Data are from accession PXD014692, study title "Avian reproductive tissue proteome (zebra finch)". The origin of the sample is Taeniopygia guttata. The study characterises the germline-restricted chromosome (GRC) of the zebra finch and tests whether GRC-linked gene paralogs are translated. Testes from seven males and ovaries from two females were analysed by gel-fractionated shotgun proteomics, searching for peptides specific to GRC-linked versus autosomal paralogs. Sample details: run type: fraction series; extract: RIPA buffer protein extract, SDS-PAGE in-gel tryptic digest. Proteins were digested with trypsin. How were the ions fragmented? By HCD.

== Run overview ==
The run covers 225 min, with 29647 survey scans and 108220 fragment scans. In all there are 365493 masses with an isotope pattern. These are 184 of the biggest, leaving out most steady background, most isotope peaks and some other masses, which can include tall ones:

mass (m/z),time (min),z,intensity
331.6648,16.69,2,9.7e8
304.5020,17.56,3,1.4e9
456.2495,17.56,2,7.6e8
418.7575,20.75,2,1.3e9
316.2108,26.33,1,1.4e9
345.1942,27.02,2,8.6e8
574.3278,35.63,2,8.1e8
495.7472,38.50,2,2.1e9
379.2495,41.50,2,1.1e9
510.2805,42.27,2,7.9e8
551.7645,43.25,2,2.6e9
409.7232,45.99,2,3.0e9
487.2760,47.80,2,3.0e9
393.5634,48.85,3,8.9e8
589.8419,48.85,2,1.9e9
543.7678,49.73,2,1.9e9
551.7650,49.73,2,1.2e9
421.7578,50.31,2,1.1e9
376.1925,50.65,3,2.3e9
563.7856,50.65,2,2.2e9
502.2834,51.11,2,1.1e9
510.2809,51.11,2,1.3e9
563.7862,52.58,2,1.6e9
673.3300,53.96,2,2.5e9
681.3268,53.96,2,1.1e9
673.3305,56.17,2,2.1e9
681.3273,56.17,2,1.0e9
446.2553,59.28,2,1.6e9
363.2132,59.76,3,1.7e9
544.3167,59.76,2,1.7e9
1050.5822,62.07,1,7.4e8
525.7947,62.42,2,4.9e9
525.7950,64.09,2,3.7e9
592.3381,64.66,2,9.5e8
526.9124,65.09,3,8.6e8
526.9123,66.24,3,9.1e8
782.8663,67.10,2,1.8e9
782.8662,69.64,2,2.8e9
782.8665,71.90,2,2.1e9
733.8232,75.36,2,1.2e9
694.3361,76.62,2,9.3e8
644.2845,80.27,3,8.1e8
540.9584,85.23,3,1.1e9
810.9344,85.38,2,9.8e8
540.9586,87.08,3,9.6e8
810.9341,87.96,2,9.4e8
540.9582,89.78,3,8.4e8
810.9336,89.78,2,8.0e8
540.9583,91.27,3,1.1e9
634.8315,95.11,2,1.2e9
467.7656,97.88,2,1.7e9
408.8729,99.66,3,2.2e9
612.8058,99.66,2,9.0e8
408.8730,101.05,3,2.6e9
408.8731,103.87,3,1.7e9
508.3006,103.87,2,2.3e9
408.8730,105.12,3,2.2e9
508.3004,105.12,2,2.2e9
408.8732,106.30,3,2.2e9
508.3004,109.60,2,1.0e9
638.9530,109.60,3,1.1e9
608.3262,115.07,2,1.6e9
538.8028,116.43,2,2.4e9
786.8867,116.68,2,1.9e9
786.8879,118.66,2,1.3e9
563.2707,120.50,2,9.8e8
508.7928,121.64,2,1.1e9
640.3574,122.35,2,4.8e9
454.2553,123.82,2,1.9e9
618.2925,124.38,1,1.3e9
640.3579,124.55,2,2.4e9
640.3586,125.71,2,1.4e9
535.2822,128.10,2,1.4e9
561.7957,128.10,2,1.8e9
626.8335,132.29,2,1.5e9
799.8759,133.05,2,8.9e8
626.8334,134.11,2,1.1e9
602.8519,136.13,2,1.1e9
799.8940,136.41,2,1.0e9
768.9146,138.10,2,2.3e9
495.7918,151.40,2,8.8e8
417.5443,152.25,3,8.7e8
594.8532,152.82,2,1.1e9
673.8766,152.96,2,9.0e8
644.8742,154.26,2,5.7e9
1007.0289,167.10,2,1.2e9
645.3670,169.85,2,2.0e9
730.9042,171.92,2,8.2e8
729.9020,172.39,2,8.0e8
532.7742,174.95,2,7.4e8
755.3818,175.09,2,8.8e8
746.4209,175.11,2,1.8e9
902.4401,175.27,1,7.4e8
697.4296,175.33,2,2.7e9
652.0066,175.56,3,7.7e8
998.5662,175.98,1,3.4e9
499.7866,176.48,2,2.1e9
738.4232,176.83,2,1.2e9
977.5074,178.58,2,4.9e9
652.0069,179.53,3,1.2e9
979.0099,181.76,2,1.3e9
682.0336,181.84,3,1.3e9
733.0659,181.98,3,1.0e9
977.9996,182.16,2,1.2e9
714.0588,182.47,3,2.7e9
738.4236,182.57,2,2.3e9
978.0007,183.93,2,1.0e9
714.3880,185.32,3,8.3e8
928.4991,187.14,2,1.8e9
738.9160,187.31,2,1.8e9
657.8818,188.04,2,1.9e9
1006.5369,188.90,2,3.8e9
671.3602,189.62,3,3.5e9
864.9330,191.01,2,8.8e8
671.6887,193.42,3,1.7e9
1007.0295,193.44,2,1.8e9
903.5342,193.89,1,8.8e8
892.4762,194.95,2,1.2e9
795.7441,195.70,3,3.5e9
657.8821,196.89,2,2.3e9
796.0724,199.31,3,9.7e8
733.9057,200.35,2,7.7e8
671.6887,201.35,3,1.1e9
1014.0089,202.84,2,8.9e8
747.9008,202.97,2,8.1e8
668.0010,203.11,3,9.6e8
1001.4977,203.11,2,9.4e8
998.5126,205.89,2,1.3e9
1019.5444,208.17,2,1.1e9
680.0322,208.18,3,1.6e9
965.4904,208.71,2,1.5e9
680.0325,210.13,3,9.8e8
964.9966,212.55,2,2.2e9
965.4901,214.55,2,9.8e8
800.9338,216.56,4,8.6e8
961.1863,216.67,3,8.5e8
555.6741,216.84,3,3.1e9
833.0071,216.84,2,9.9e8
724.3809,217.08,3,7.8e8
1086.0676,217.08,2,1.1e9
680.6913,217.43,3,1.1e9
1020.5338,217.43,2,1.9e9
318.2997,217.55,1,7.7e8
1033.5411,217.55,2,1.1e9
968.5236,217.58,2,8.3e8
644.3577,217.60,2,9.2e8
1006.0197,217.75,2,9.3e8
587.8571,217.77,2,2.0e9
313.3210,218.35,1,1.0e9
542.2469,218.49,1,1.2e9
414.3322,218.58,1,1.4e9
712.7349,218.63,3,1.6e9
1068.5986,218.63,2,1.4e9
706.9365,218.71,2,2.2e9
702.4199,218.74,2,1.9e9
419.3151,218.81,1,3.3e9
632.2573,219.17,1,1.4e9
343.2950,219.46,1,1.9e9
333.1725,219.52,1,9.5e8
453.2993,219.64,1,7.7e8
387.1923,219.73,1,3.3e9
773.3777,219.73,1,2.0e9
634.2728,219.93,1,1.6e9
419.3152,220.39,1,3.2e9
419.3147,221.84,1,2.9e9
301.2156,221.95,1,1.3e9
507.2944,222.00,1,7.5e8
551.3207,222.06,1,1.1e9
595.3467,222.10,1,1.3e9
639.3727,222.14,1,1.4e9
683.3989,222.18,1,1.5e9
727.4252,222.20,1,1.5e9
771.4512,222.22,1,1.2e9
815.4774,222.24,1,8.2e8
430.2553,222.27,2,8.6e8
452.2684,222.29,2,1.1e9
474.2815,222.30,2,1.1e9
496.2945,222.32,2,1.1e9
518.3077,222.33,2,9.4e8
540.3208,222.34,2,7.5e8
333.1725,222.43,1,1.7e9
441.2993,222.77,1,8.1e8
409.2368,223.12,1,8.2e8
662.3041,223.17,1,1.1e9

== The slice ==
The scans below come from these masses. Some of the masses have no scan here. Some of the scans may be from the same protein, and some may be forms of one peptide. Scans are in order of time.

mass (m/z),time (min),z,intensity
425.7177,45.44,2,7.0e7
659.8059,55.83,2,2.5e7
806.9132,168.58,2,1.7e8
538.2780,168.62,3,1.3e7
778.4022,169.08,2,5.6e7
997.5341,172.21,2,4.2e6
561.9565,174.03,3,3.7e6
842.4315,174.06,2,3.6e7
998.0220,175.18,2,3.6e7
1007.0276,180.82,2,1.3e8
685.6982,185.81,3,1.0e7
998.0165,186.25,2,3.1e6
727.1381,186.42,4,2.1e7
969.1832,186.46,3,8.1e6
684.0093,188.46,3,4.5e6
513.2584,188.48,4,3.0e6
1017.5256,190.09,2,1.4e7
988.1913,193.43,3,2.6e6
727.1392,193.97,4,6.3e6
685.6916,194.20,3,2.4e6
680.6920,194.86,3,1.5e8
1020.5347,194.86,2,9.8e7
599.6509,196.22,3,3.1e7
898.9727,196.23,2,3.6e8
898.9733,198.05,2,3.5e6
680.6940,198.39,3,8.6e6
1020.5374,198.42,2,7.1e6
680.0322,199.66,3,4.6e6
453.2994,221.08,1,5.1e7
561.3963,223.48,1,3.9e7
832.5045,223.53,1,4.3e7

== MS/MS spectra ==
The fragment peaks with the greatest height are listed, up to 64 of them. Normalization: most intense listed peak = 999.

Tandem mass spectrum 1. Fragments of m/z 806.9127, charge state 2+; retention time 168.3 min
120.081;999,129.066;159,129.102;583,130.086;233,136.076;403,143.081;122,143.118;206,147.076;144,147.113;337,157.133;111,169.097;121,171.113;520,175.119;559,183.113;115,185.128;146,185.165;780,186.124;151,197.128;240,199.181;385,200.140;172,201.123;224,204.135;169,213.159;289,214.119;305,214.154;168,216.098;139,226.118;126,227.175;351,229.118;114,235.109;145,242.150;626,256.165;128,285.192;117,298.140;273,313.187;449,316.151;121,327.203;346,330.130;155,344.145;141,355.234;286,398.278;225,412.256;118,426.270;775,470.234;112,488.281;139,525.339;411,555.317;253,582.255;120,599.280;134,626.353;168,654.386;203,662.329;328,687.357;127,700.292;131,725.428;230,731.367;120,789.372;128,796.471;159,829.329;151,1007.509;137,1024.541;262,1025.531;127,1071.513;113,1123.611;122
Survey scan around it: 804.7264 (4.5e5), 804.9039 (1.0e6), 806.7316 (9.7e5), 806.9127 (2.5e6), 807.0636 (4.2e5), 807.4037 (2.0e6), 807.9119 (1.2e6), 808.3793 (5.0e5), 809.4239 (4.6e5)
Sequences that fit: {"VAAALVEAANNVDDLAG": "99%"}
Peak labels: 129.066 y2-H2O; 143.118 a2; 147.076 y2; 171.113 b2; 214.119 internal AAA; 214.154 a3; 242.150 b3; 256.165 internal AAL; 285.192 a4; 313.187 b4; 327.203 internal AAAL; 330.130 internal VDD; 344.145 internal DDL; 355.234 internal AALV; 398.278 a5; 426.270 b5; 525.339 b6; 654.386 b7; 1007.509 b11-NH3; 1024.541 b11; 1123.611 b12

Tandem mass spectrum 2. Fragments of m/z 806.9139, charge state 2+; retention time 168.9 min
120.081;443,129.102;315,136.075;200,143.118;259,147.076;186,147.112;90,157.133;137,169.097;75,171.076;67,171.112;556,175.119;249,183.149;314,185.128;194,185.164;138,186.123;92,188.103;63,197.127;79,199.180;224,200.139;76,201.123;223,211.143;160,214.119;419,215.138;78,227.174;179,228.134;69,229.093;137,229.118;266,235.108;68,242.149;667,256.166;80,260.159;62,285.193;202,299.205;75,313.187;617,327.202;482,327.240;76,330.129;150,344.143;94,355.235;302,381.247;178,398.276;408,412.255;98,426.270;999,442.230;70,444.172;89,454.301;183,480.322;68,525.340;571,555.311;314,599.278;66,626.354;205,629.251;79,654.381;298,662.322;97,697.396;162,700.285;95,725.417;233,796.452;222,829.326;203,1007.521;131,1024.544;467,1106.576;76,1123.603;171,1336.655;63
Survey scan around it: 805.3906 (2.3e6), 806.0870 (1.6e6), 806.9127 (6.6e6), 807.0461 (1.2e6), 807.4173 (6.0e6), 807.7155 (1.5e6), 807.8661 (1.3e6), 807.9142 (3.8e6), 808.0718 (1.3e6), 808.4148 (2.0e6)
The same precursor as scan 1. Shared peaks include scan 1's b3, b4, b5, b6, b7, b11, b12 and y2.
Sequences that fit: {"VAAALVEAANNVDDLAG": "99%"}
Peak labels: 143.118 a2; 147.076 y2; 157.133 internal AL-CO; 171.112 b2; 185.128 internal AL; 186.123 internal NV-CO; 201.123 internal VE-CO; 214.119 internal NV; 229.093 internal NN; 229.118 internal VE; 242.149 b3; 256.166 internal AAL; 260.159 y3; 285.193 a4; 313.187 b4; 327.202 internal AAAL; 330.129 internal VDD; 344.143 internal DDL; 355.235 internal AALV; 398.276 a5; 426.270 b5; 444.172 internal NVDD; 525.340 b6; 654.381 b7; 725.417 b8; 796.452 b9; 1007.521 b11-NH3; 1024.544 b11; 1106.576 b12-NH3; 1123.603 b12

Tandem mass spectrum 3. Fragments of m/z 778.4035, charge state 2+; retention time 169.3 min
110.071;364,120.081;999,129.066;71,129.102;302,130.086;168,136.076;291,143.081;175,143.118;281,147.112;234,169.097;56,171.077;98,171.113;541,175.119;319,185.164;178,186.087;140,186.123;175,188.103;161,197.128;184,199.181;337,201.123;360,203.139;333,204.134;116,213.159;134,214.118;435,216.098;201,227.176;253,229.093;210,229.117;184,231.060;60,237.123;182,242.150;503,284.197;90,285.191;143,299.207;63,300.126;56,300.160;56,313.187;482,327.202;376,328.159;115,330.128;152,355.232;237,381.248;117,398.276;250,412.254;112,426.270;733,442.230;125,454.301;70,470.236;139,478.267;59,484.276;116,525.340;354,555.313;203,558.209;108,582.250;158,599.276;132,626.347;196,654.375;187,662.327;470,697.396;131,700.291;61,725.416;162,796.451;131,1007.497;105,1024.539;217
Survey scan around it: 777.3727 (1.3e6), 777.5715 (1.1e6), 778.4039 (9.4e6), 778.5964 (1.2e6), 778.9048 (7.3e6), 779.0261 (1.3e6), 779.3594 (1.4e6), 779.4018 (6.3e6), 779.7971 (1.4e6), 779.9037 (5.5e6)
Relative to scan 1, the neutral mass is about 57.02 Da lighter. The peaks in common include that scan's b2, b3, b4, b5, b6, b7 and b11.
Sequences that fit: {"VAAALVEAANNVDDLA": "99%"}
Peak labels: 143.118 a2; 171.113 b2; 203.139 y2; 214.118 internal AAA; 242.150 b3; 284.197 internal ALV; 285.191 a4; 300.160 y3-H2O; 313.187 b4; 327.202 internal AAAL; 328.159 internal NNV; 330.128 internal VDD; 355.232 internal AALV; 398.276 a5; 426.270 b5; 525.340 b6; 654.375 b7; 725.416 b8; 796.451 b9; 1024.539 b11

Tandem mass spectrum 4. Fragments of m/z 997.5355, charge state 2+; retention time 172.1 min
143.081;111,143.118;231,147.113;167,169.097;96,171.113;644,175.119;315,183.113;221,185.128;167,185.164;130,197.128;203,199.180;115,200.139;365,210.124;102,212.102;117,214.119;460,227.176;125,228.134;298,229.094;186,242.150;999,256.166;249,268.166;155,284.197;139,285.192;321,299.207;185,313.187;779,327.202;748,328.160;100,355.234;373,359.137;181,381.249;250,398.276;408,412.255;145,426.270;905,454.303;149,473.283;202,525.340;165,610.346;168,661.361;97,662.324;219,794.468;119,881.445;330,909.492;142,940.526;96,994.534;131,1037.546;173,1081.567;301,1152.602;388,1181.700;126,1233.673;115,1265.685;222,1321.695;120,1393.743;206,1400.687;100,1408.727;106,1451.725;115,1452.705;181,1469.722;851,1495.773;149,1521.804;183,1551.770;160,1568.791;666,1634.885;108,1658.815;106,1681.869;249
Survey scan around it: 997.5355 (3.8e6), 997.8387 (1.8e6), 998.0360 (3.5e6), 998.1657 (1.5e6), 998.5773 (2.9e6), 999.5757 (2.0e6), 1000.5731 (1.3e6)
Sequences that fit: {"VAAALVEAANNVD[Dehydrated]DLAGALSK": "15%", "VAAALVEAANNVDD[Dehydrated]LAGALSK": "15%", "another sequence or form": "70%"}
Peak labels (first sequence): 143.118 a2; 147.113 y1; 171.113 b2; 214.119 internal AAA; 242.150 b3; 256.166 internal AAL; 284.197 internal ALV; 285.192 a4; 313.187 b4; 327.202 internal AAAL; 328.160 internal NNV; 355.234 internal AALV; 398.276 a5; 426.270 b5; 525.340 b6; 662.324 y14-NH3 2+; 1452.705 y15-NH3; 1469.722 y15; 1551.770 y16-NH3; 1568.791 y16; 1681.869 y17

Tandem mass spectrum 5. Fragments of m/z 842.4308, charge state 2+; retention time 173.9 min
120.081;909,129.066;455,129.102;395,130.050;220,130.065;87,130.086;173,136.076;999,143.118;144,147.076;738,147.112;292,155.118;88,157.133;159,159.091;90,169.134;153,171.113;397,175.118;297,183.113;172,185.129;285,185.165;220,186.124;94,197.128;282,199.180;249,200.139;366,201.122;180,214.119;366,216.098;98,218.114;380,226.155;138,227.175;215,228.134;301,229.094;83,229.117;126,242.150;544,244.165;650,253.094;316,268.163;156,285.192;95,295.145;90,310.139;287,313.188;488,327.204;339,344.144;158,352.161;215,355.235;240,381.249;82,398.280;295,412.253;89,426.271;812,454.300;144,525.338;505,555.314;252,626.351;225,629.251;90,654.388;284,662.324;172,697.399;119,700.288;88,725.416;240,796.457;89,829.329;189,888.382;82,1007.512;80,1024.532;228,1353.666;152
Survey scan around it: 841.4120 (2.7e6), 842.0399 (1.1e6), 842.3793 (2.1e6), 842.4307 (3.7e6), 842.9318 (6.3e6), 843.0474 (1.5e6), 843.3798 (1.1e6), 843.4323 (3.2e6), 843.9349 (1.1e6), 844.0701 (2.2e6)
Against scan 2, this peptide measures about 71.03 Da heavier. Recurring here: scan 2's b2, b3, b4, b5, b6, b7, b8 and b9. Moved by the same mass: that scan's y2 to 218.114 (y3 here).
Sequences that fit: {"VAAALVEAANNVDDLAGA": "99%"}
Peak labels: 129.066 y2-H2O; 143.118 a2; 147.076 y2; 171.113 b2; 214.119 internal AAA; 218.114 y3; 242.150 b3; 285.192 a4; 313.188 b4; 327.204 internal AAAL; 344.144 internal DDL; 355.235 internal AALV; 426.271 b5; 525.338 b6; 654.388 b7; 725.416 b8; 796.457 b9; 1007.512 b11-NH3; 1353.666 b14

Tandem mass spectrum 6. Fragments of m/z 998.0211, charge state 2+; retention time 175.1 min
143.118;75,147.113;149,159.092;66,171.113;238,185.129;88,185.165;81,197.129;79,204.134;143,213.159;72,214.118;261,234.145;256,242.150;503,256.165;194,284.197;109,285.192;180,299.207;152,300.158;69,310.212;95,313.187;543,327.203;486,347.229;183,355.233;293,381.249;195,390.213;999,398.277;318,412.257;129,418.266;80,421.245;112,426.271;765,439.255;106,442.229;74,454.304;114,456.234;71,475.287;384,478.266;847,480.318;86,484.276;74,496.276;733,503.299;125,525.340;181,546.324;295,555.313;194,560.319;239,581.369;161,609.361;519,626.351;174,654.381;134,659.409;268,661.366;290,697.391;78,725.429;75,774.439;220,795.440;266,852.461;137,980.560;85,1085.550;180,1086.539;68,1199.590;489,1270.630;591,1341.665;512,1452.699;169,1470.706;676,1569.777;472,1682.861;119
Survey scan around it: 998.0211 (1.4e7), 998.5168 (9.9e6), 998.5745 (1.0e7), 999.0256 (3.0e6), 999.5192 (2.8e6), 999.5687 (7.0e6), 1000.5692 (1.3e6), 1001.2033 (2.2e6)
Compared with scan 5, the neutral mass is about 311.18 Da heavier. The peaks in common include scan 5's b2, b3, b4, b5, b6 and b7.
Sequences that fit: {"VAAALVEAANN[Ammonia-loss]VDDLAGALSK": "65%", "VAAALVEAAN[Ammonia-loss]NVDDLAGALSK": "5%", "another sequence or form": "30%"}
Peak labels (first sequence): 143.118 a2; 147.113 y1; 171.113 b2; 185.129 internal AL; 185.165 internal LV-CO; 213.159 internal LV; 214.118 internal AAA; 234.145 y2; 242.150 b3; 256.165 internal AAL; 284.197 internal ALV; 285.192 a4; 300.158 internal VEA; 313.187 b4; 327.203 internal AAAL; 347.229 y3; 355.233 internal AALV; 398.277 a5; 418.266 y4; 426.271 b5; 475.287 y5; 525.340 b6; 546.324 y6; 654.381 b7; 659.409 y7; 774.439 y8; 1085.550 y11; 1199.590 y12; 1270.630 y13; 1341.665 y14; 1452.699 y15-H2O; 1470.706 y15; 1569.777 y16; 1682.861 y17

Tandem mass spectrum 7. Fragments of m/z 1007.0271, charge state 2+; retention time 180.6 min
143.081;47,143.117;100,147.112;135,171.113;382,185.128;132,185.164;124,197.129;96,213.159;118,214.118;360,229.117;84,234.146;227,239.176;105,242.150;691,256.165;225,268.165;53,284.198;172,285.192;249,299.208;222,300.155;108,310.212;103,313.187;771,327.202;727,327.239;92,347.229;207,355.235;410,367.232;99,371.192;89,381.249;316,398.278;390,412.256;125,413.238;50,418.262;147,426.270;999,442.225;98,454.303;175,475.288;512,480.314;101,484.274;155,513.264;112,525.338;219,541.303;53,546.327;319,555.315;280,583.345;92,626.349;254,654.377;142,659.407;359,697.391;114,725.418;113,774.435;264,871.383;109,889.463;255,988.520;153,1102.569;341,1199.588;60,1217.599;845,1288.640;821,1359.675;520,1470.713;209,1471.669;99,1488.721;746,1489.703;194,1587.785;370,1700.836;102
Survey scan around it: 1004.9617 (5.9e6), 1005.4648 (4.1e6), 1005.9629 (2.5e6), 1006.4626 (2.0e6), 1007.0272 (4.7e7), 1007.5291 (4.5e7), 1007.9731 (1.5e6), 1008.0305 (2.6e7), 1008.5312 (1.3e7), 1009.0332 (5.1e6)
Against scan 5, the neutral mass is about 329.19 Da heavier. Shared peaks include that scan's b2, b3, b4, b5, b6, b7 and b8.
Sequences that fit: {"VAAALVEAAN[Deamidated]NVDDLAGALSK": "90%", "VAAALVEAANN[Deamidated]VDDLAGALSK": "5%"}
Peak labels (first sequence): 143.081 internal AA; 143.117 a2; 147.112 y1; 171.113 b2; 185.128 internal AL; 185.164 internal LV-CO; 213.159 internal LV; 214.118 internal NV; 229.117 internal VE; 234.146 y2; 242.150 b3; 256.165 internal AAL; 284.198 internal ALV; 285.192 a4; 300.155 internal VEA; 313.187 b4; 327.202 internal AAAL; 347.229 y3; 355.235 internal AALV; 371.192 internal VEAA; 398.278 a5; 413.238 internal ALVE; 418.262 y4; 426.270 b5; 475.288 y5; 525.338 b6; 546.327 y6; 654.377 b7; 659.407 y7; 725.418 b8; 774.435 y8; 889.463 y9; 1102.569 y11; 1199.588 y12-H2O; 1217.599 y12; 1288.640 y13; 1359.675 y14; 1470.713 y15-H2O; 1488.721 y15; 1587.785 y16

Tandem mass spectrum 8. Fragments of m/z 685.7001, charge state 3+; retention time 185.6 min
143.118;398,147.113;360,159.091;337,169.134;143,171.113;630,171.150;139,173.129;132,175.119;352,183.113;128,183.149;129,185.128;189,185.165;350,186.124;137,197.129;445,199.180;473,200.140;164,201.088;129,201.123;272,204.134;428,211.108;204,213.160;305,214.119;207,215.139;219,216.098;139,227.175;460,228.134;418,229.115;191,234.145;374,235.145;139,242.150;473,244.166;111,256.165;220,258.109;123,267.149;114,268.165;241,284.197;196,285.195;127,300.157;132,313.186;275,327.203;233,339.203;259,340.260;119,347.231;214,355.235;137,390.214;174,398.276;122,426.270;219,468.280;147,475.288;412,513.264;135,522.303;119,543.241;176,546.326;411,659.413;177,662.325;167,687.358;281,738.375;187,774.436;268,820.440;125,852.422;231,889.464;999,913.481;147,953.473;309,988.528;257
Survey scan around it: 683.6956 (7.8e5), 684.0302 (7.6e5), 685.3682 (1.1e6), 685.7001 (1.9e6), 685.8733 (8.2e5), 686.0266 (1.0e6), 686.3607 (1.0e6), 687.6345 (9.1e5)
Sequences that fit: not identified

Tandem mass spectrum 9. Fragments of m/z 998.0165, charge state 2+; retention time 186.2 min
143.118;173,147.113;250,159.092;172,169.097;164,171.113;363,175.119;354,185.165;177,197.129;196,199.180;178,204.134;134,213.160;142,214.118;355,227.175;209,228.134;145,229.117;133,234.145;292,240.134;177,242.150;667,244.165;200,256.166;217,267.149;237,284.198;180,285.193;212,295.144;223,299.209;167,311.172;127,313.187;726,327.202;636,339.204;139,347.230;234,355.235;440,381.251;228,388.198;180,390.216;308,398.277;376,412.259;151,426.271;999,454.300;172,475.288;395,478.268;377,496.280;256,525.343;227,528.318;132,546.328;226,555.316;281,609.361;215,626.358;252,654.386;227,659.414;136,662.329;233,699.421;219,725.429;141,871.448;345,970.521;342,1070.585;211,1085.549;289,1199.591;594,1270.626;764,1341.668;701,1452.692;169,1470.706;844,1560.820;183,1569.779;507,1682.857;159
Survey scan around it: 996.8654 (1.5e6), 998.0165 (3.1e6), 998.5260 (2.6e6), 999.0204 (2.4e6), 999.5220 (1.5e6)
Relative to scan 7, the neutral mass is about 18.02 Da lighter. The peaks in common include scan 7's b7, b8, y1, y2, y3, y5, y6 and y7. Moved by the same mass: scan 7's y12 to 1199.591, y13 to 1270.626, y14 to 1341.668, y15 to 1470.706, y16 to 1569.779.
Sequences that fit: {"VAAALVEAANN[Ammonia-loss]VDDLAGALSK": "65%", "VAAALVEAAN[Ammonia-loss]NVDDLAGALSK": "5%", "another sequence or form": "30%"}
Peak labels (first sequence): 143.118 a2; 147.113 y1; 171.113 b2; 185.165 internal LV-CO; 213.160 internal LV; 214.118 internal AAA; 229.117 internal VE; 234.145 y2; 242.150 b3; 256.166 internal AAL; 284.198 internal ALV; 285.193 a4; 313.187 b4; 327.202 internal AAAL; 347.230 y3; 355.235 internal AALV; 398.277 a5; 426.271 b5; 475.288 y5; 525.343 b6; 528.318 y6-H2O; 546.328 y6; 654.386 b7; 659.414 y7; 662.329 y14-H2O 2+; 725.429 b8; 871.448 y9-H2O; 970.521 y10-H2O; 1085.549 y11; 1199.591 y12; 1270.626 y13; 1341.668 y14; 1452.692 y15-H2O; 1470.706 y15; 1569.779 y16; 1682.857 y17

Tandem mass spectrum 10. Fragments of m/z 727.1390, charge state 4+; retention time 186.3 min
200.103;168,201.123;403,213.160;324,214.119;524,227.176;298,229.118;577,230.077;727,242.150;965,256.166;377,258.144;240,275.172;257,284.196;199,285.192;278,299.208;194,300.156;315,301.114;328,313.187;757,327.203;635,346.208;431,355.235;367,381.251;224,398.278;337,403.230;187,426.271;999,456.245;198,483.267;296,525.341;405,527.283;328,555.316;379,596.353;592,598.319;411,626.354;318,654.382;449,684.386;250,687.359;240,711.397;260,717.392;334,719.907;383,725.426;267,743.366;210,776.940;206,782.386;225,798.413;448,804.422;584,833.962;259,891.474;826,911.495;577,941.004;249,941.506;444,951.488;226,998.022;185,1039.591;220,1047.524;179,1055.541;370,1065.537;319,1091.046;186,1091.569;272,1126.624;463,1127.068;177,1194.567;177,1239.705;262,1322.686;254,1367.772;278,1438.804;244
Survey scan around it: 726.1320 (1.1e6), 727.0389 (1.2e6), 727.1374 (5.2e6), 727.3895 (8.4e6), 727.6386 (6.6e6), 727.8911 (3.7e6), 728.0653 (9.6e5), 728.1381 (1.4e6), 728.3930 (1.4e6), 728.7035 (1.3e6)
Compared with scan 7, this peptide measures about 892.49 Da heavier. Shared peaks include that scan's b3, b4, b5, b6, b7 and b8. Shifted by that mass: that scan's y1 to 1039.591 (y9 here), y2 to 1126.624 (y10 here), y3 to 1239.705 (y11 here), y5 to 1367.772 (y13 here), y6 to 1438.804 (y14 here).
Sequences that fit: {"VAAALVEAAN[Deamidated]NVDDLAGALSKLSDLHAQK": "60%", "VAAALVEAANN[Deamidated]VDDLAGALSKLSDLHAQK": "25%", "VAAALVEAANNVDDLAGALSKLSDLHAQK via the M+1 peak": "10%"}
Peak labels (first sequence): 200.103 internal AQ; 201.123 internal LS; 213.160 internal LV; 214.119 internal NV; 229.118 internal VE; 230.077 internal N[Deamidated]N; 242.150 b3; 256.166 internal AAL; 258.144 y2-NH3; 275.172 y2; 284.196 internal ALV; 285.192 a4; 300.156 internal VEA; 301.114 internal AN[Deamidated]N; 313.187 b4; 327.203 internal AAAL; 346.208 y3; 355.235 internal AALV; 398.278 a5; 426.271 b5; 483.267 y4; 525.341 b6; 596.353 y5; 654.382 b7; 684.386 y13 2+; 711.397 y14-NH3 2+; 719.907 y14 2+; 725.426 b8; 798.413 y7; 833.962 y16 2+; 891.474 y17 2+; 911.495 b10; 941.004 y18 2+; 941.506 y18 2+ 13C; 998.022 b21 2+; 1039.591 y9; 1055.541 y20 2+; 1126.624 y10; 1239.705 y11; 1367.772 y13; 1438.804 y14

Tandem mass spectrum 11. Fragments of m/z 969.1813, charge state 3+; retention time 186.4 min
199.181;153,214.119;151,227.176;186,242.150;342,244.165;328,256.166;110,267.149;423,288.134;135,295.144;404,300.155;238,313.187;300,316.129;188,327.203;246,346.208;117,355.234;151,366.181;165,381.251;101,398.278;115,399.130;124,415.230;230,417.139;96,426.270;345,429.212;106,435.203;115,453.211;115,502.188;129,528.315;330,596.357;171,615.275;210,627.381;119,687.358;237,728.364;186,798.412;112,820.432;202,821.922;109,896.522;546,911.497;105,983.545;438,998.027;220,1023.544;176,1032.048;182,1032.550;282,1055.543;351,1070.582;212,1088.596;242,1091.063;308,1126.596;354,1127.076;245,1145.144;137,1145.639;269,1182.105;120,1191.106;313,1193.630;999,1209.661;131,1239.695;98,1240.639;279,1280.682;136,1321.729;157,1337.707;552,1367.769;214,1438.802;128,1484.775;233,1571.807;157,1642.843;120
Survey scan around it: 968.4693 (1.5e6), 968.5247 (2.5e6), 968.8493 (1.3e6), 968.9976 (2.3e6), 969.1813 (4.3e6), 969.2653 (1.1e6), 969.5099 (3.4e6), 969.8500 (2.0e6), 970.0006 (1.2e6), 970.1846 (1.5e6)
Compared with scan 7, this peptide measures about 892.48 Da heavier. Recurring here: that scan's b3, b4 and b5. Shifted by that mass: that scan's y3 to 1239.695 (y11 here), y5 to 1367.769 (y13 here), y6 to 1438.802 (y14 here).
Sequences that fit: {"VAAALVEAAN[Deamidated]NVDDLAGALSKLSDLHAQK": "85%", "VAAALVEAANN[Deamidated]VDDLAGALSKLSDLHAQK": "15%"}
Peak labels (first sequence): 214.119 internal AAA; 242.150 b3; 256.166 internal AAL; 300.155 internal VEA; 313.187 b4; 327.203 internal AAAL; 346.208 y3; 355.234 internal AALV; 398.278 a5; 426.270 b5; 453.211 internal SDLH; 596.357 y5; 798.412 y7; 911.497 b10; 998.027 b21 2+; 1055.543 y20 2+; 1091.063 y21 2+; 1126.596 y22 2+; 1182.105 y23-H2O 2+; 1191.106 y23 2+; 1239.695 y11; 1240.639 y24 2+; 1280.682 b26 2+; 1367.769 y13; 1438.802 y14

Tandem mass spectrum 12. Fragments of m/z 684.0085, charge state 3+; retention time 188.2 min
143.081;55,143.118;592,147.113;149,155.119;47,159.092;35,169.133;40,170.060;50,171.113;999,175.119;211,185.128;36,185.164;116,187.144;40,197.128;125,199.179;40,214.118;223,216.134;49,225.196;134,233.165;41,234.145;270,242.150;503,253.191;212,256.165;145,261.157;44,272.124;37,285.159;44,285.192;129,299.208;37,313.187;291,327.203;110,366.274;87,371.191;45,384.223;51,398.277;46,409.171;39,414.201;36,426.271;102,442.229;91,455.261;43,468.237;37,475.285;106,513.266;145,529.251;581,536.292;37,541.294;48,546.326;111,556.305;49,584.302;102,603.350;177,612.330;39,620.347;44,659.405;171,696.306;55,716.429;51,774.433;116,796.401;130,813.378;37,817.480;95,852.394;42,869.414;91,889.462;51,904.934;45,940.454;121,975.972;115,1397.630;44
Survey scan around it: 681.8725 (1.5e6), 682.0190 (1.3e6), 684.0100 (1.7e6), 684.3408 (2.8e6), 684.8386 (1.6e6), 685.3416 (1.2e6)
Against scan 7, this peptide measures about 36.96 Da heavier. Recurring here: that scan's b5, y1, y2, y5, y6, y7, y8 and y9.
Sequences that fit: {"VAAALVEAANNVDDLAGALSK plus a calcium ion in place of two protons (+37.947 Da), site not determined": "90%"}
Peak labels: 143.081 internal AA; 143.118 a2; 147.113 y1; 171.113 b2; 185.128 internal AL; 214.118 internal NV; 216.134 y2-H2O; 234.145 y2; 242.150 b3; 256.165 internal AAL; 285.192 a4; 313.187 b4; 327.203 internal AAAL; 398.277 a5; 426.271 b5; 475.285 y5; 546.326 y6; 659.405 y7; 774.433 y8; 869.414 y17 2+; 889.462 y9; 904.934 y18 2+; 940.454 y19 2+; 975.972 y20 2+

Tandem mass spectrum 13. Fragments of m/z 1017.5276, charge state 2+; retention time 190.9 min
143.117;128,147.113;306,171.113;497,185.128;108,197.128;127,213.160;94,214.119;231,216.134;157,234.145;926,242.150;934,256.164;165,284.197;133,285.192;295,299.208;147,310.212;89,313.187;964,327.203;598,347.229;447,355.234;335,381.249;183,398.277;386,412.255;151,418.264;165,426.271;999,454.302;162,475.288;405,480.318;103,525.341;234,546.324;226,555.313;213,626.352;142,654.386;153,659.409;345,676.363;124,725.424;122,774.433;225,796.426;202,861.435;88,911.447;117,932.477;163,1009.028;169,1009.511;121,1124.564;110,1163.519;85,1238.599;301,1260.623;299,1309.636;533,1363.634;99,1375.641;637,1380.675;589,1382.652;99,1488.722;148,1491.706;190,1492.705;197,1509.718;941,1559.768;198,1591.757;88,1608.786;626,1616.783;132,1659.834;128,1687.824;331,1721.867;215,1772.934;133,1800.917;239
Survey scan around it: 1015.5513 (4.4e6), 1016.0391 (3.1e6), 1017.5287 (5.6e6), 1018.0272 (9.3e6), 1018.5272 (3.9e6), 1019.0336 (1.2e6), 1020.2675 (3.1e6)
Sequences that fit: none found

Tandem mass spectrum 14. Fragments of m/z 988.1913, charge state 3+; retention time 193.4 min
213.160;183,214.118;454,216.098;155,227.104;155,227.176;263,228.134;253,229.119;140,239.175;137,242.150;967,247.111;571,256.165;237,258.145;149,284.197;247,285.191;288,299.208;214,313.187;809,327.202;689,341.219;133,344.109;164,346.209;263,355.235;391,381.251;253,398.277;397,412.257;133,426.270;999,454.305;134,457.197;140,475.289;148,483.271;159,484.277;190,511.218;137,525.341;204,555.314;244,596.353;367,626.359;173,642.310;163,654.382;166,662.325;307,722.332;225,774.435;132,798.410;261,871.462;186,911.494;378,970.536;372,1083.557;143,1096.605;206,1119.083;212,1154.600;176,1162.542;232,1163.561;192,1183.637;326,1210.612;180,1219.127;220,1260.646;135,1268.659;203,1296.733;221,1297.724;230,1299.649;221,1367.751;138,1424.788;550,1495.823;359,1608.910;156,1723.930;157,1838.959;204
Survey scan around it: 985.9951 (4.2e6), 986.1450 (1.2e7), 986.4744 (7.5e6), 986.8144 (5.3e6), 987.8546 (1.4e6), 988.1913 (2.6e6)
Sequences that fit: {"VAAALVEAANNVDDLAGALSK[Carboxymethyl]LSDLHAQK": "30%", "another sequence or form": "70%"}
Peak labels: 214.118 internal AAA; 242.150 b3; 256.165 internal AAL; 258.145 y2-NH3; 284.197 internal ALV; 285.191 a4; 313.187 b4; 327.202 internal AAAL; 346.209 y3; 355.235 internal AALV; 398.277 a5; 426.270 b5; 483.271 y4; 525.341 b6; 596.353 y5; 654.382 b7; 798.410 y7; 911.494 y8; 1210.612 y23-H2O 2+

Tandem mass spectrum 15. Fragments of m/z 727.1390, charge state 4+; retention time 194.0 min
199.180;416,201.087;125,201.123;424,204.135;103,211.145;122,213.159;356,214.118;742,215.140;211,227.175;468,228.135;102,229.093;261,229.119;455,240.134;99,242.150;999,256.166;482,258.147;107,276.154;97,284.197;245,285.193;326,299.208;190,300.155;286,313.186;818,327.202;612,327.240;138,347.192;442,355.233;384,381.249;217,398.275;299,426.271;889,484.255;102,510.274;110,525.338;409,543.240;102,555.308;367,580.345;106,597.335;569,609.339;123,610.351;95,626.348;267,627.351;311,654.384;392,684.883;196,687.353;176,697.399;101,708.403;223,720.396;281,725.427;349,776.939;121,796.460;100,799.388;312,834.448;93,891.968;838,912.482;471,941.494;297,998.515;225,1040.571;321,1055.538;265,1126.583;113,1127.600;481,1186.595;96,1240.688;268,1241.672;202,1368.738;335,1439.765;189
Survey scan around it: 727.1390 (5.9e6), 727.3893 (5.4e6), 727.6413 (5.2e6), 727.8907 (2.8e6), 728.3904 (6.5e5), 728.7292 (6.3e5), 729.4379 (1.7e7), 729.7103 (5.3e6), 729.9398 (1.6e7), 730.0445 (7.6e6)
The same neutral mass as scan 11, at another charge, but 8 min later. A modification may sit on another residue here, which would move the fragments between the two sites. Shared peaks include scan 11's b3, b4, b5, y20 2+ and y22 2+.
Sequences that fit: {"VAAALVEAANNVDDLAGALSKLSDLHAQ[Deamidated]K": "98%"}
Peak labels: 201.087 internal EA; 201.123 internal LS; 213.159 internal LV; 214.118 internal NV; 229.093 internal NN; 229.119 internal VE; 242.150 b3; 256.166 internal AAL; 258.147 y2-H2O; 276.154 y2; 284.197 internal ALV; 285.193 a4; 300.155 internal VEA; 313.186 b4; 327.202 internal AAAL; 347.192 y3; 355.233 internal AALV; 398.275 a5; 426.271 b5; 484.255 y4; 525.338 b6; 555.308 y10-H2O 2+; 597.335 y5; 654.384 b7; 684.883 y13 2+; 720.396 y14 2+; 725.427 b8; 776.939 y15 2+; 796.460 b9; 799.388 y7; 834.448 y16 2+; 891.968 y17 2+; 912.482 y8; 941.494 y18 2+; 998.515 y19 2+; 1040.571 y9; 1055.538 y20 2+; 1126.583 y22 2+; 1127.600 y10; 1240.688 y11; 1368.738 y13; 1439.765 y14

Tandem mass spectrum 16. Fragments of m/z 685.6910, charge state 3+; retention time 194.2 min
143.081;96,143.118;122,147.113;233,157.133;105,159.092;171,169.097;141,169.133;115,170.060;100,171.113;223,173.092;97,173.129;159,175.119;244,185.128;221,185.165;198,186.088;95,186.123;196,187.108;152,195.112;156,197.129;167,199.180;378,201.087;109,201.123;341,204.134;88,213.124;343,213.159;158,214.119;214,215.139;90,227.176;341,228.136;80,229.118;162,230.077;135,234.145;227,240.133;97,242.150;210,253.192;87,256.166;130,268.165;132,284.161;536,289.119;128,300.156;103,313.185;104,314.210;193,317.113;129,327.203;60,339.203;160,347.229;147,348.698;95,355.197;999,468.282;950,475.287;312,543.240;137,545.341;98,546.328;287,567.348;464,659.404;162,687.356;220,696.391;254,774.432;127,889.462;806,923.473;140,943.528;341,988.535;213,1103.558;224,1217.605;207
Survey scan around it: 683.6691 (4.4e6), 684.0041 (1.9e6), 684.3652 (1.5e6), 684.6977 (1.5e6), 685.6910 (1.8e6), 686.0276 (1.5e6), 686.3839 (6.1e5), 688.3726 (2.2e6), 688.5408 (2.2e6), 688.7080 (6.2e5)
Sequences that fit: no reliable match

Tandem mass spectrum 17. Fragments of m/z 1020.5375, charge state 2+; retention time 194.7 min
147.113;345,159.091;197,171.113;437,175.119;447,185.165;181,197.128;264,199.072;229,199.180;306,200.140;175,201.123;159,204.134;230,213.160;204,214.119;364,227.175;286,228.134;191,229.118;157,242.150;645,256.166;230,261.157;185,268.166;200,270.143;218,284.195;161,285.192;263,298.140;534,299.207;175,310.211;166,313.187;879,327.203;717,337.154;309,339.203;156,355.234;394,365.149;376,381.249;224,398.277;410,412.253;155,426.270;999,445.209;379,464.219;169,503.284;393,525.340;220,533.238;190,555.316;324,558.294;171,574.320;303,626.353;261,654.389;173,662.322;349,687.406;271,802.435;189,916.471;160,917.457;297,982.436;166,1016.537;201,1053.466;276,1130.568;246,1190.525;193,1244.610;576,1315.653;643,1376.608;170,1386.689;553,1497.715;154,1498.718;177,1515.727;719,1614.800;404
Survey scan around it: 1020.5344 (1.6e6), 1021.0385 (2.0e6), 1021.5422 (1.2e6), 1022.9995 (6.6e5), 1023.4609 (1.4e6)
Against scan 12, the neutral mass is about 9.94 Da lighter. Recurring here: that scan's b2, b3, b4, b5 and y1.
Sequences that fit: {"VAAALVEAANNVDDLAGALS[Formyl]K": "85%", "another sequence or form": "15%"}
Peak labels: 147.113 y1; 171.113 b2; 185.165 internal LV-CO; 201.123 internal VE-CO; 213.160 internal LV; 214.119 internal NV; 229.118 internal VE; 242.150 b3; 256.166 internal AAL; 284.195 internal ALV; 285.192 a4; 313.187 b4; 327.203 internal AAAL; 355.234 internal AALV; 398.277 a5; 426.270 b5; 503.284 y5; 525.340 b6; 574.320 y6; 654.389 b7; 687.406 y7; 802.435 y8; 917.457 y9; 1016.537 y10; 1130.568 y11; 1244.610 y12; 1315.653 y13; 1386.689 y14; 1497.715 y15-H2O; 1498.718 y15-NH3; 1515.727 y15; 1614.800 y16

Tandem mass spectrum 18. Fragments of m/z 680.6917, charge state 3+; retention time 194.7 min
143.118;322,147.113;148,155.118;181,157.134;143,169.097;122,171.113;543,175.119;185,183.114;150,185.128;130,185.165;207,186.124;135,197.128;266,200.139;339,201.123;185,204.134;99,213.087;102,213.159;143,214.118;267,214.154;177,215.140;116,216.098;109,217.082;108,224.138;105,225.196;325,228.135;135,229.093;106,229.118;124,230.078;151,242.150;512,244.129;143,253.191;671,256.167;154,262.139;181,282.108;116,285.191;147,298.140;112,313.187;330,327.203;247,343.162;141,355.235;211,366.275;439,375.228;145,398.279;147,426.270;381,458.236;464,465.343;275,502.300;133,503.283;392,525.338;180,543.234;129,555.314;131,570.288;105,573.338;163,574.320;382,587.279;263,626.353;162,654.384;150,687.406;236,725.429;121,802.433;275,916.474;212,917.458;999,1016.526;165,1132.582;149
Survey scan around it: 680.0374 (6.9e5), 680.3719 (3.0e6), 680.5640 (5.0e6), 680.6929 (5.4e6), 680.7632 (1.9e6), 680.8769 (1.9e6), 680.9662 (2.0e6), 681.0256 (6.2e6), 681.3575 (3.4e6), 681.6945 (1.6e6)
The same neutral mass as scan 17, at another charge and at about the same time. Shared peaks include that scan's b7, y1, y5, y6, y7, y8, y9 and y10.
Sequences that fit: {"VAAALVEAANNVDDLAGALS[Formyl]K": "90%"}
Peak labels: 143.118 a2; 147.113 y1; 157.134 internal AL-CO; 171.113 b2; 185.128 internal AL; 185.165 internal LV-CO; 186.124 internal NV-CO; 201.123 internal VE-CO; 213.159 internal LV; 214.118 internal NV; 214.154 a3; 224.138 b3-H2O; 229.093 internal NN; 229.118 internal VE; 242.150 b3; 244.129 y2-H2O; 256.167 internal AAL; 262.139 y2; 285.191 a4; 313.187 b4; 327.203 internal AAAL; 355.235 internal AALV; 375.228 y3; 398.279 a5; 426.270 b5; 503.283 y5; 525.338 b6; 574.320 y6; 654.384 b7; 687.406 y7; 725.429 b8; 802.433 y8; 917.458 y9; 1016.526 y10

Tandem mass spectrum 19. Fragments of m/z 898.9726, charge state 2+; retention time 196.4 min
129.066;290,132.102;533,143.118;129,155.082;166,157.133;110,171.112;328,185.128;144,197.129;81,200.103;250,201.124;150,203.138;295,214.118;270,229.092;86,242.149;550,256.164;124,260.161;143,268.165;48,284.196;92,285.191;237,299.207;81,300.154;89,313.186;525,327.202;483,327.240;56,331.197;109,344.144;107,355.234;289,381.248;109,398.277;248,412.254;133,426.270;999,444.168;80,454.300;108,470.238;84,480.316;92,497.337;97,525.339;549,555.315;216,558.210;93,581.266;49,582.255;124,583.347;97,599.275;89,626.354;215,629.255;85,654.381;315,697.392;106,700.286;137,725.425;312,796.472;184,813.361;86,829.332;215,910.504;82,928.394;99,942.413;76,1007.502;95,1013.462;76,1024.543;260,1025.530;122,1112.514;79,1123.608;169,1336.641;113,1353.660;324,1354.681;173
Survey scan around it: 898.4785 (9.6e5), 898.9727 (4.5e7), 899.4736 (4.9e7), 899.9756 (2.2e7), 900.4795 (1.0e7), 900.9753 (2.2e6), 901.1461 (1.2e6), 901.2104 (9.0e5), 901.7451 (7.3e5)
Compared with scan 5, the neutral mass is about 113.08 Da heavier. Shared peaks include that scan's b2, b3, b4, b5, b6, b7 and b14. Shifted by that mass: scan 5's y2 to 260.161 (y3 here), y3 to 331.197 (y4 here).
Sequences that fit: {"VAAALVEAANNVDDLAGAL": "99%"}
Peak labels: 129.066 internal AG; 132.102 y1; 143.118 a2; 171.112 b2; 185.128 y2-H2O; 200.103 internal AGA; 203.138 y2; 214.118 internal NV; 229.092 internal NN; 242.149 b3; 256.164 internal AAL; 260.161 y3; 284.196 internal ALV; 285.191 a4; 300.154 internal VEA; 313.186 b4; 327.202 internal AAAL; 331.197 y4; 344.144 internal DDL; 355.234 internal AALV; 398.277 a5; 426.270 b5; 525.339 b6; 654.381 b7; 910.504 b10; 1024.543 b11; 1123.608 b12; 1336.641 b14-NH3; 1353.660 b14

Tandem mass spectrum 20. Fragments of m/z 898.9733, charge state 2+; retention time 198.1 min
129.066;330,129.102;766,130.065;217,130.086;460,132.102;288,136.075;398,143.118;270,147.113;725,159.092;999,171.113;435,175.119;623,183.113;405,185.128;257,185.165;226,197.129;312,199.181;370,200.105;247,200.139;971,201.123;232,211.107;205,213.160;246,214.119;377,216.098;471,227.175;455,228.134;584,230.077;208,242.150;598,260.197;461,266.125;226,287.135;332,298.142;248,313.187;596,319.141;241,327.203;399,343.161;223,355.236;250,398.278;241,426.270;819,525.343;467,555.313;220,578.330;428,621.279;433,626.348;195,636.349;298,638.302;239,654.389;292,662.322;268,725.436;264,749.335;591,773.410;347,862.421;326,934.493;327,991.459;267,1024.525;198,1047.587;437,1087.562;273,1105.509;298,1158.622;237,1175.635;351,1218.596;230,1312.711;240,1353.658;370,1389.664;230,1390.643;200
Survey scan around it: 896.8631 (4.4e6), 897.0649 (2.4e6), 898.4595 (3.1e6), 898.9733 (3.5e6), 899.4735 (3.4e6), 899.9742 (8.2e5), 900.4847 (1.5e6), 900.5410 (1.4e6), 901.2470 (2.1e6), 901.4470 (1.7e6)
Same precursor as scan 19, but 2 min later. The peaks in common include scan 19's b3, b4, b5, b6, b7, b11, b14 and y1.
Sequences that fit: {"VAAALVEAANNVDDLAGAL": "99%"}
Peak labels: 132.102 y1; 143.118 a2; 171.113 b2; 185.128 y2-H2O; 242.150 b3; 313.187 b4; 398.278 a5; 426.270 b5; 525.343 b6; 654.389 b7; 773.410 y8; 1024.525 b11; 1353.658 b14

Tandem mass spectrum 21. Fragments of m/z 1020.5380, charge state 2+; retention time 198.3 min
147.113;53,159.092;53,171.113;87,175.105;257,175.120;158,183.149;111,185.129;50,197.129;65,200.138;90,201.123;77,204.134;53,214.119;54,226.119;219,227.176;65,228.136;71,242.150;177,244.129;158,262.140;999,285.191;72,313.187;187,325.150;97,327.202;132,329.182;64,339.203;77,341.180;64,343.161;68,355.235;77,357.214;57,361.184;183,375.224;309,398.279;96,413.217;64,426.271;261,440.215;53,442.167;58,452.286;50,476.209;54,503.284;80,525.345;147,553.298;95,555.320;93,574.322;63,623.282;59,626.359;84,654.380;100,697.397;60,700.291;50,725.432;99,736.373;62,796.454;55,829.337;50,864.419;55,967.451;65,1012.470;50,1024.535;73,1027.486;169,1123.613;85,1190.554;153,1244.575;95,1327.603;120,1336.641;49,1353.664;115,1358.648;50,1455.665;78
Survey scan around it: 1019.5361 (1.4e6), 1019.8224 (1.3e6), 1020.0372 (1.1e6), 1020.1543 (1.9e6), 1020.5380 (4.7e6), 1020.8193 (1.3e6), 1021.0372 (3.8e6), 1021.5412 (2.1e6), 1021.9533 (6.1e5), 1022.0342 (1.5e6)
The same precursor as scan 17, but 4 min later. A modification may sit on another residue here, which would move the fragments between the two sites. Shared peaks include scan 17's b2, b3, b4, b5, b6, b7, y5 and y6.
Sequences that fit: {"VAAALVEAANNVDDLAGALSK[Formyl]": "90%"}
Peak labels: 171.113 b2; 175.105 y1; 185.129 internal AL; 201.123 internal LS; 214.119 internal NV; 242.150 b3; 244.129 y2-H2O; 262.140 y2; 285.191 a4; 313.187 b4; 327.202 internal AAAL; 329.182 internal GALS; 355.235 internal AALV; 357.214 y3-H2O; 375.224 y3; 398.279 a5; 426.271 b5; 503.284 y5; 525.345 b6; 574.322 y6; 654.380 b7; 796.454 b9; 1024.535 b11; 1123.613 b12; 1336.641 b14-NH3; 1353.664 b14

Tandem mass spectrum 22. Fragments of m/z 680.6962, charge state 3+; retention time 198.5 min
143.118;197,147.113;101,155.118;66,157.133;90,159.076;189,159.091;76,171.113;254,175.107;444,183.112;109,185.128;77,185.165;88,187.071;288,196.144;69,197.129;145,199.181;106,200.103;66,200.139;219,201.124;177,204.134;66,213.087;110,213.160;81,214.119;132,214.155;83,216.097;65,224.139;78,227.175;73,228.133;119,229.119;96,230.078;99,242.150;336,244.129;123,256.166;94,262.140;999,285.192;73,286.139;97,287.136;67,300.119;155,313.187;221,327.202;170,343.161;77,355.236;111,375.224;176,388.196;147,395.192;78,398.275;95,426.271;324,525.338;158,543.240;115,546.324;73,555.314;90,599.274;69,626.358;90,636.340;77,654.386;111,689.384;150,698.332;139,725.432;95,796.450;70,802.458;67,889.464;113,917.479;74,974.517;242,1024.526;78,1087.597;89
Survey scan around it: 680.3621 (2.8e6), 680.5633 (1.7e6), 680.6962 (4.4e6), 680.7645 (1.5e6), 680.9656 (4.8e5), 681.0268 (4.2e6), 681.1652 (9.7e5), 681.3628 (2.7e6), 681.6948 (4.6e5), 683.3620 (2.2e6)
Same neutral mass as scan 21, at another charge and at about the same time. Shared peaks include scan 21's b4, b5, b6, b7, b9, y1, y2 and y3.
Sequences that fit: {"VAAALVEAANNVDDLAGALSK[Formyl]": "85%", "VAAALVEAANNVDDLAGALS[Formyl]K": "5%"}
Peak labels (first sequence): 143.118 a2; 157.133 internal AL-CO; 171.113 b2; 175.107 y1; 183.112 internal LS-H2O; 185.128 internal AL; 185.165 internal LV-CO; 200.103 internal AGA; 201.124 internal LS; 213.160 internal LV; 214.119 internal NV; 214.155 a3; 224.139 b3-H2O; 229.119 internal VE; 242.150 b3; 244.129 y2-H2O; 256.166 internal AAL; 262.140 y2; 285.192 a4; 313.187 b4; 327.202 internal AAAL; 355.236 internal AALV; 375.224 y3; 398.275 a5; 426.271 b5; 525.338 b6; 654.386 b7; 796.450 b9

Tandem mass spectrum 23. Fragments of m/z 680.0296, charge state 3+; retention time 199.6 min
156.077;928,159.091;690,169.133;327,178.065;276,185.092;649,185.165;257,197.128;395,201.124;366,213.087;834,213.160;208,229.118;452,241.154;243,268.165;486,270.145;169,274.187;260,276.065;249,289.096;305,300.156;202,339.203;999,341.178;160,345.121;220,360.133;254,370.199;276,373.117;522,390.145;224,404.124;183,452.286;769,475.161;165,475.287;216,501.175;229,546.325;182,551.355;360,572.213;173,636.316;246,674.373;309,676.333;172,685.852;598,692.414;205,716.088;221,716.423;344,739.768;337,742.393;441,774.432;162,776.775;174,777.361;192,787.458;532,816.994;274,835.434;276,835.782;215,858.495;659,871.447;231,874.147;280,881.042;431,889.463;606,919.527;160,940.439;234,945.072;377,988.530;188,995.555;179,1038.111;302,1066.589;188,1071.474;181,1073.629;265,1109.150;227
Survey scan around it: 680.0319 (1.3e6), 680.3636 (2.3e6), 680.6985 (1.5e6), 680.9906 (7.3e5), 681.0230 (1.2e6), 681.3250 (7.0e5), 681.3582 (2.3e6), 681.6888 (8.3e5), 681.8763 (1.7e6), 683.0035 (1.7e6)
Against scan 12, the neutral mass is about 11.94 Da lighter. Recurring here: scan 12's y5, y6, y8 and y9.
Sequences that fit: {"[Delta:H(2)C(2)]-VAAALVEAANNVDDLAGALSK": "90%"}
Peak labels: 169.133 a2; 197.128 b2; 201.124 y4-NH3 2+; 268.165 b3; 300.156 internal VEA; 339.203 b4; 452.286 b5; 475.287 y5; 546.325 y6; 551.355 b6; 774.432 y8; 871.447 y9-H2O; 889.463 y9; 988.530 y10

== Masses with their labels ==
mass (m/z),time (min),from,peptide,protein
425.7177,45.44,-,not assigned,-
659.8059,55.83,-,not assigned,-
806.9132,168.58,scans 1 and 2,VAAALVEAANNVDDLAG,HBAA (or a close relative)
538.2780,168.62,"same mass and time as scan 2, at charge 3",VAAALVEAANNVDDLAG,HBAA (or a close relative)
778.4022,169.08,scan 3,VAAALVEAANNVDDLA,HBAA (or a close relative)
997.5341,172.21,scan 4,VAAALVEAANNVD[Dehydrated]DLAGALSK (only a guess),"HBAA (or a close relative), if the peptide is right"
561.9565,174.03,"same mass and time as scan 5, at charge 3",VAAALVEAANNVDDLAGA,HBAA (or a close relative)
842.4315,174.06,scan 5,VAAALVEAANNVDDLAGA,HBAA (or a close relative)
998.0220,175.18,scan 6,VAAALVEAANN[Ammonia-loss]VDDLAGALSK (uncertain),"HBAA (or a close relative), if the peptide is right"
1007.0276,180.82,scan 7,VAAALVEAAN[Deamidated]NVDDLAGALSK (site uncertain),HBAA (or a close relative)
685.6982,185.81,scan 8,not assigned,-
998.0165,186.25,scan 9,VAAALVEAANN[Ammonia-loss]VDDLAGALSK (uncertain),"HBAA (or a close relative), if the peptide is right"
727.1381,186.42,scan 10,VAAALVEAAN[Deamidated]NVDDLAGALSKLSDLHAQK (modification uncertain),HBAA (or a close relative)
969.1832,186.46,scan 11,VAAALVEAAN[Deamidated]NVDDLAGALSKLSDLHAQK (site uncertain),HBAA (or a close relative)
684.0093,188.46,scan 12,VAAALVEAANNVDDLAGALSK + a calcium ion in place of two protons (+37.947 Da) (site open),HBAA (or a close relative)
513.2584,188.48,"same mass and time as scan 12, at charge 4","VAAALVEAANNVDDLAGALSK and a calcium ion in place of two protons (+37.947 Da), position not fixed by the fragments",HBAA (or a close relative)
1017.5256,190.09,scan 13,not assigned,-
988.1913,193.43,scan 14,VAAALVEAANNVDDLAGALSK[Carboxymethyl]LSDLHAQK (only a guess),"HBAA (or a close relative), if the peptide is right"
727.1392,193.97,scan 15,VAAALVEAANNVDDLAGALSKLSDLHAQ[Deamidated]K,HBAA (or a close relative)
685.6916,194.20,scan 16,not assigned,-
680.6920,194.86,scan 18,VAAALVEAANNVDDLAGALS[Formyl]K,HBAA (or a close relative)
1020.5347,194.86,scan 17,VAAALVEAANNVDDLAGALS[Formyl]K,HBAA (or a close relative)
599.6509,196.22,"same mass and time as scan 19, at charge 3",VAAALVEAANNVDDLAGAL,HBAA (or a close relative)
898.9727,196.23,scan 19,VAAALVEAANNVDDLAGAL,HBAA (or a close relative)
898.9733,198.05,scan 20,VAAALVEAANNVDDLAGAL,HBAA (or a close relative)
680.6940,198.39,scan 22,VAAALVEAANNVDDLAGALSK[Formyl] (site uncertain),HBAA (or a close relative)
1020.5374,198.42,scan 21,VAAALVEAANNVDDLAGALSK[Formyl],HBAA (or a close relative)
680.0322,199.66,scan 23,[Delta:H(2)C(2)]-VAAALVEAANNVDDLAGALSK,HBAA (or a close relative)
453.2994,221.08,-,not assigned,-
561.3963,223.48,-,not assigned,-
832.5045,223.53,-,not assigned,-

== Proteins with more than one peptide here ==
- Scans 1, 2, 3, 5, 7, 10, 11, 12, 15, 17, 18, 19, 20, 21, 22 and 23: 6 peptides of Hemoglobin alpha, subunit A (HBAA, B5G3P7). These scans cover residues 63-91 of its 142 residues. Scans 4, 6, 9 and 14 may belong here too.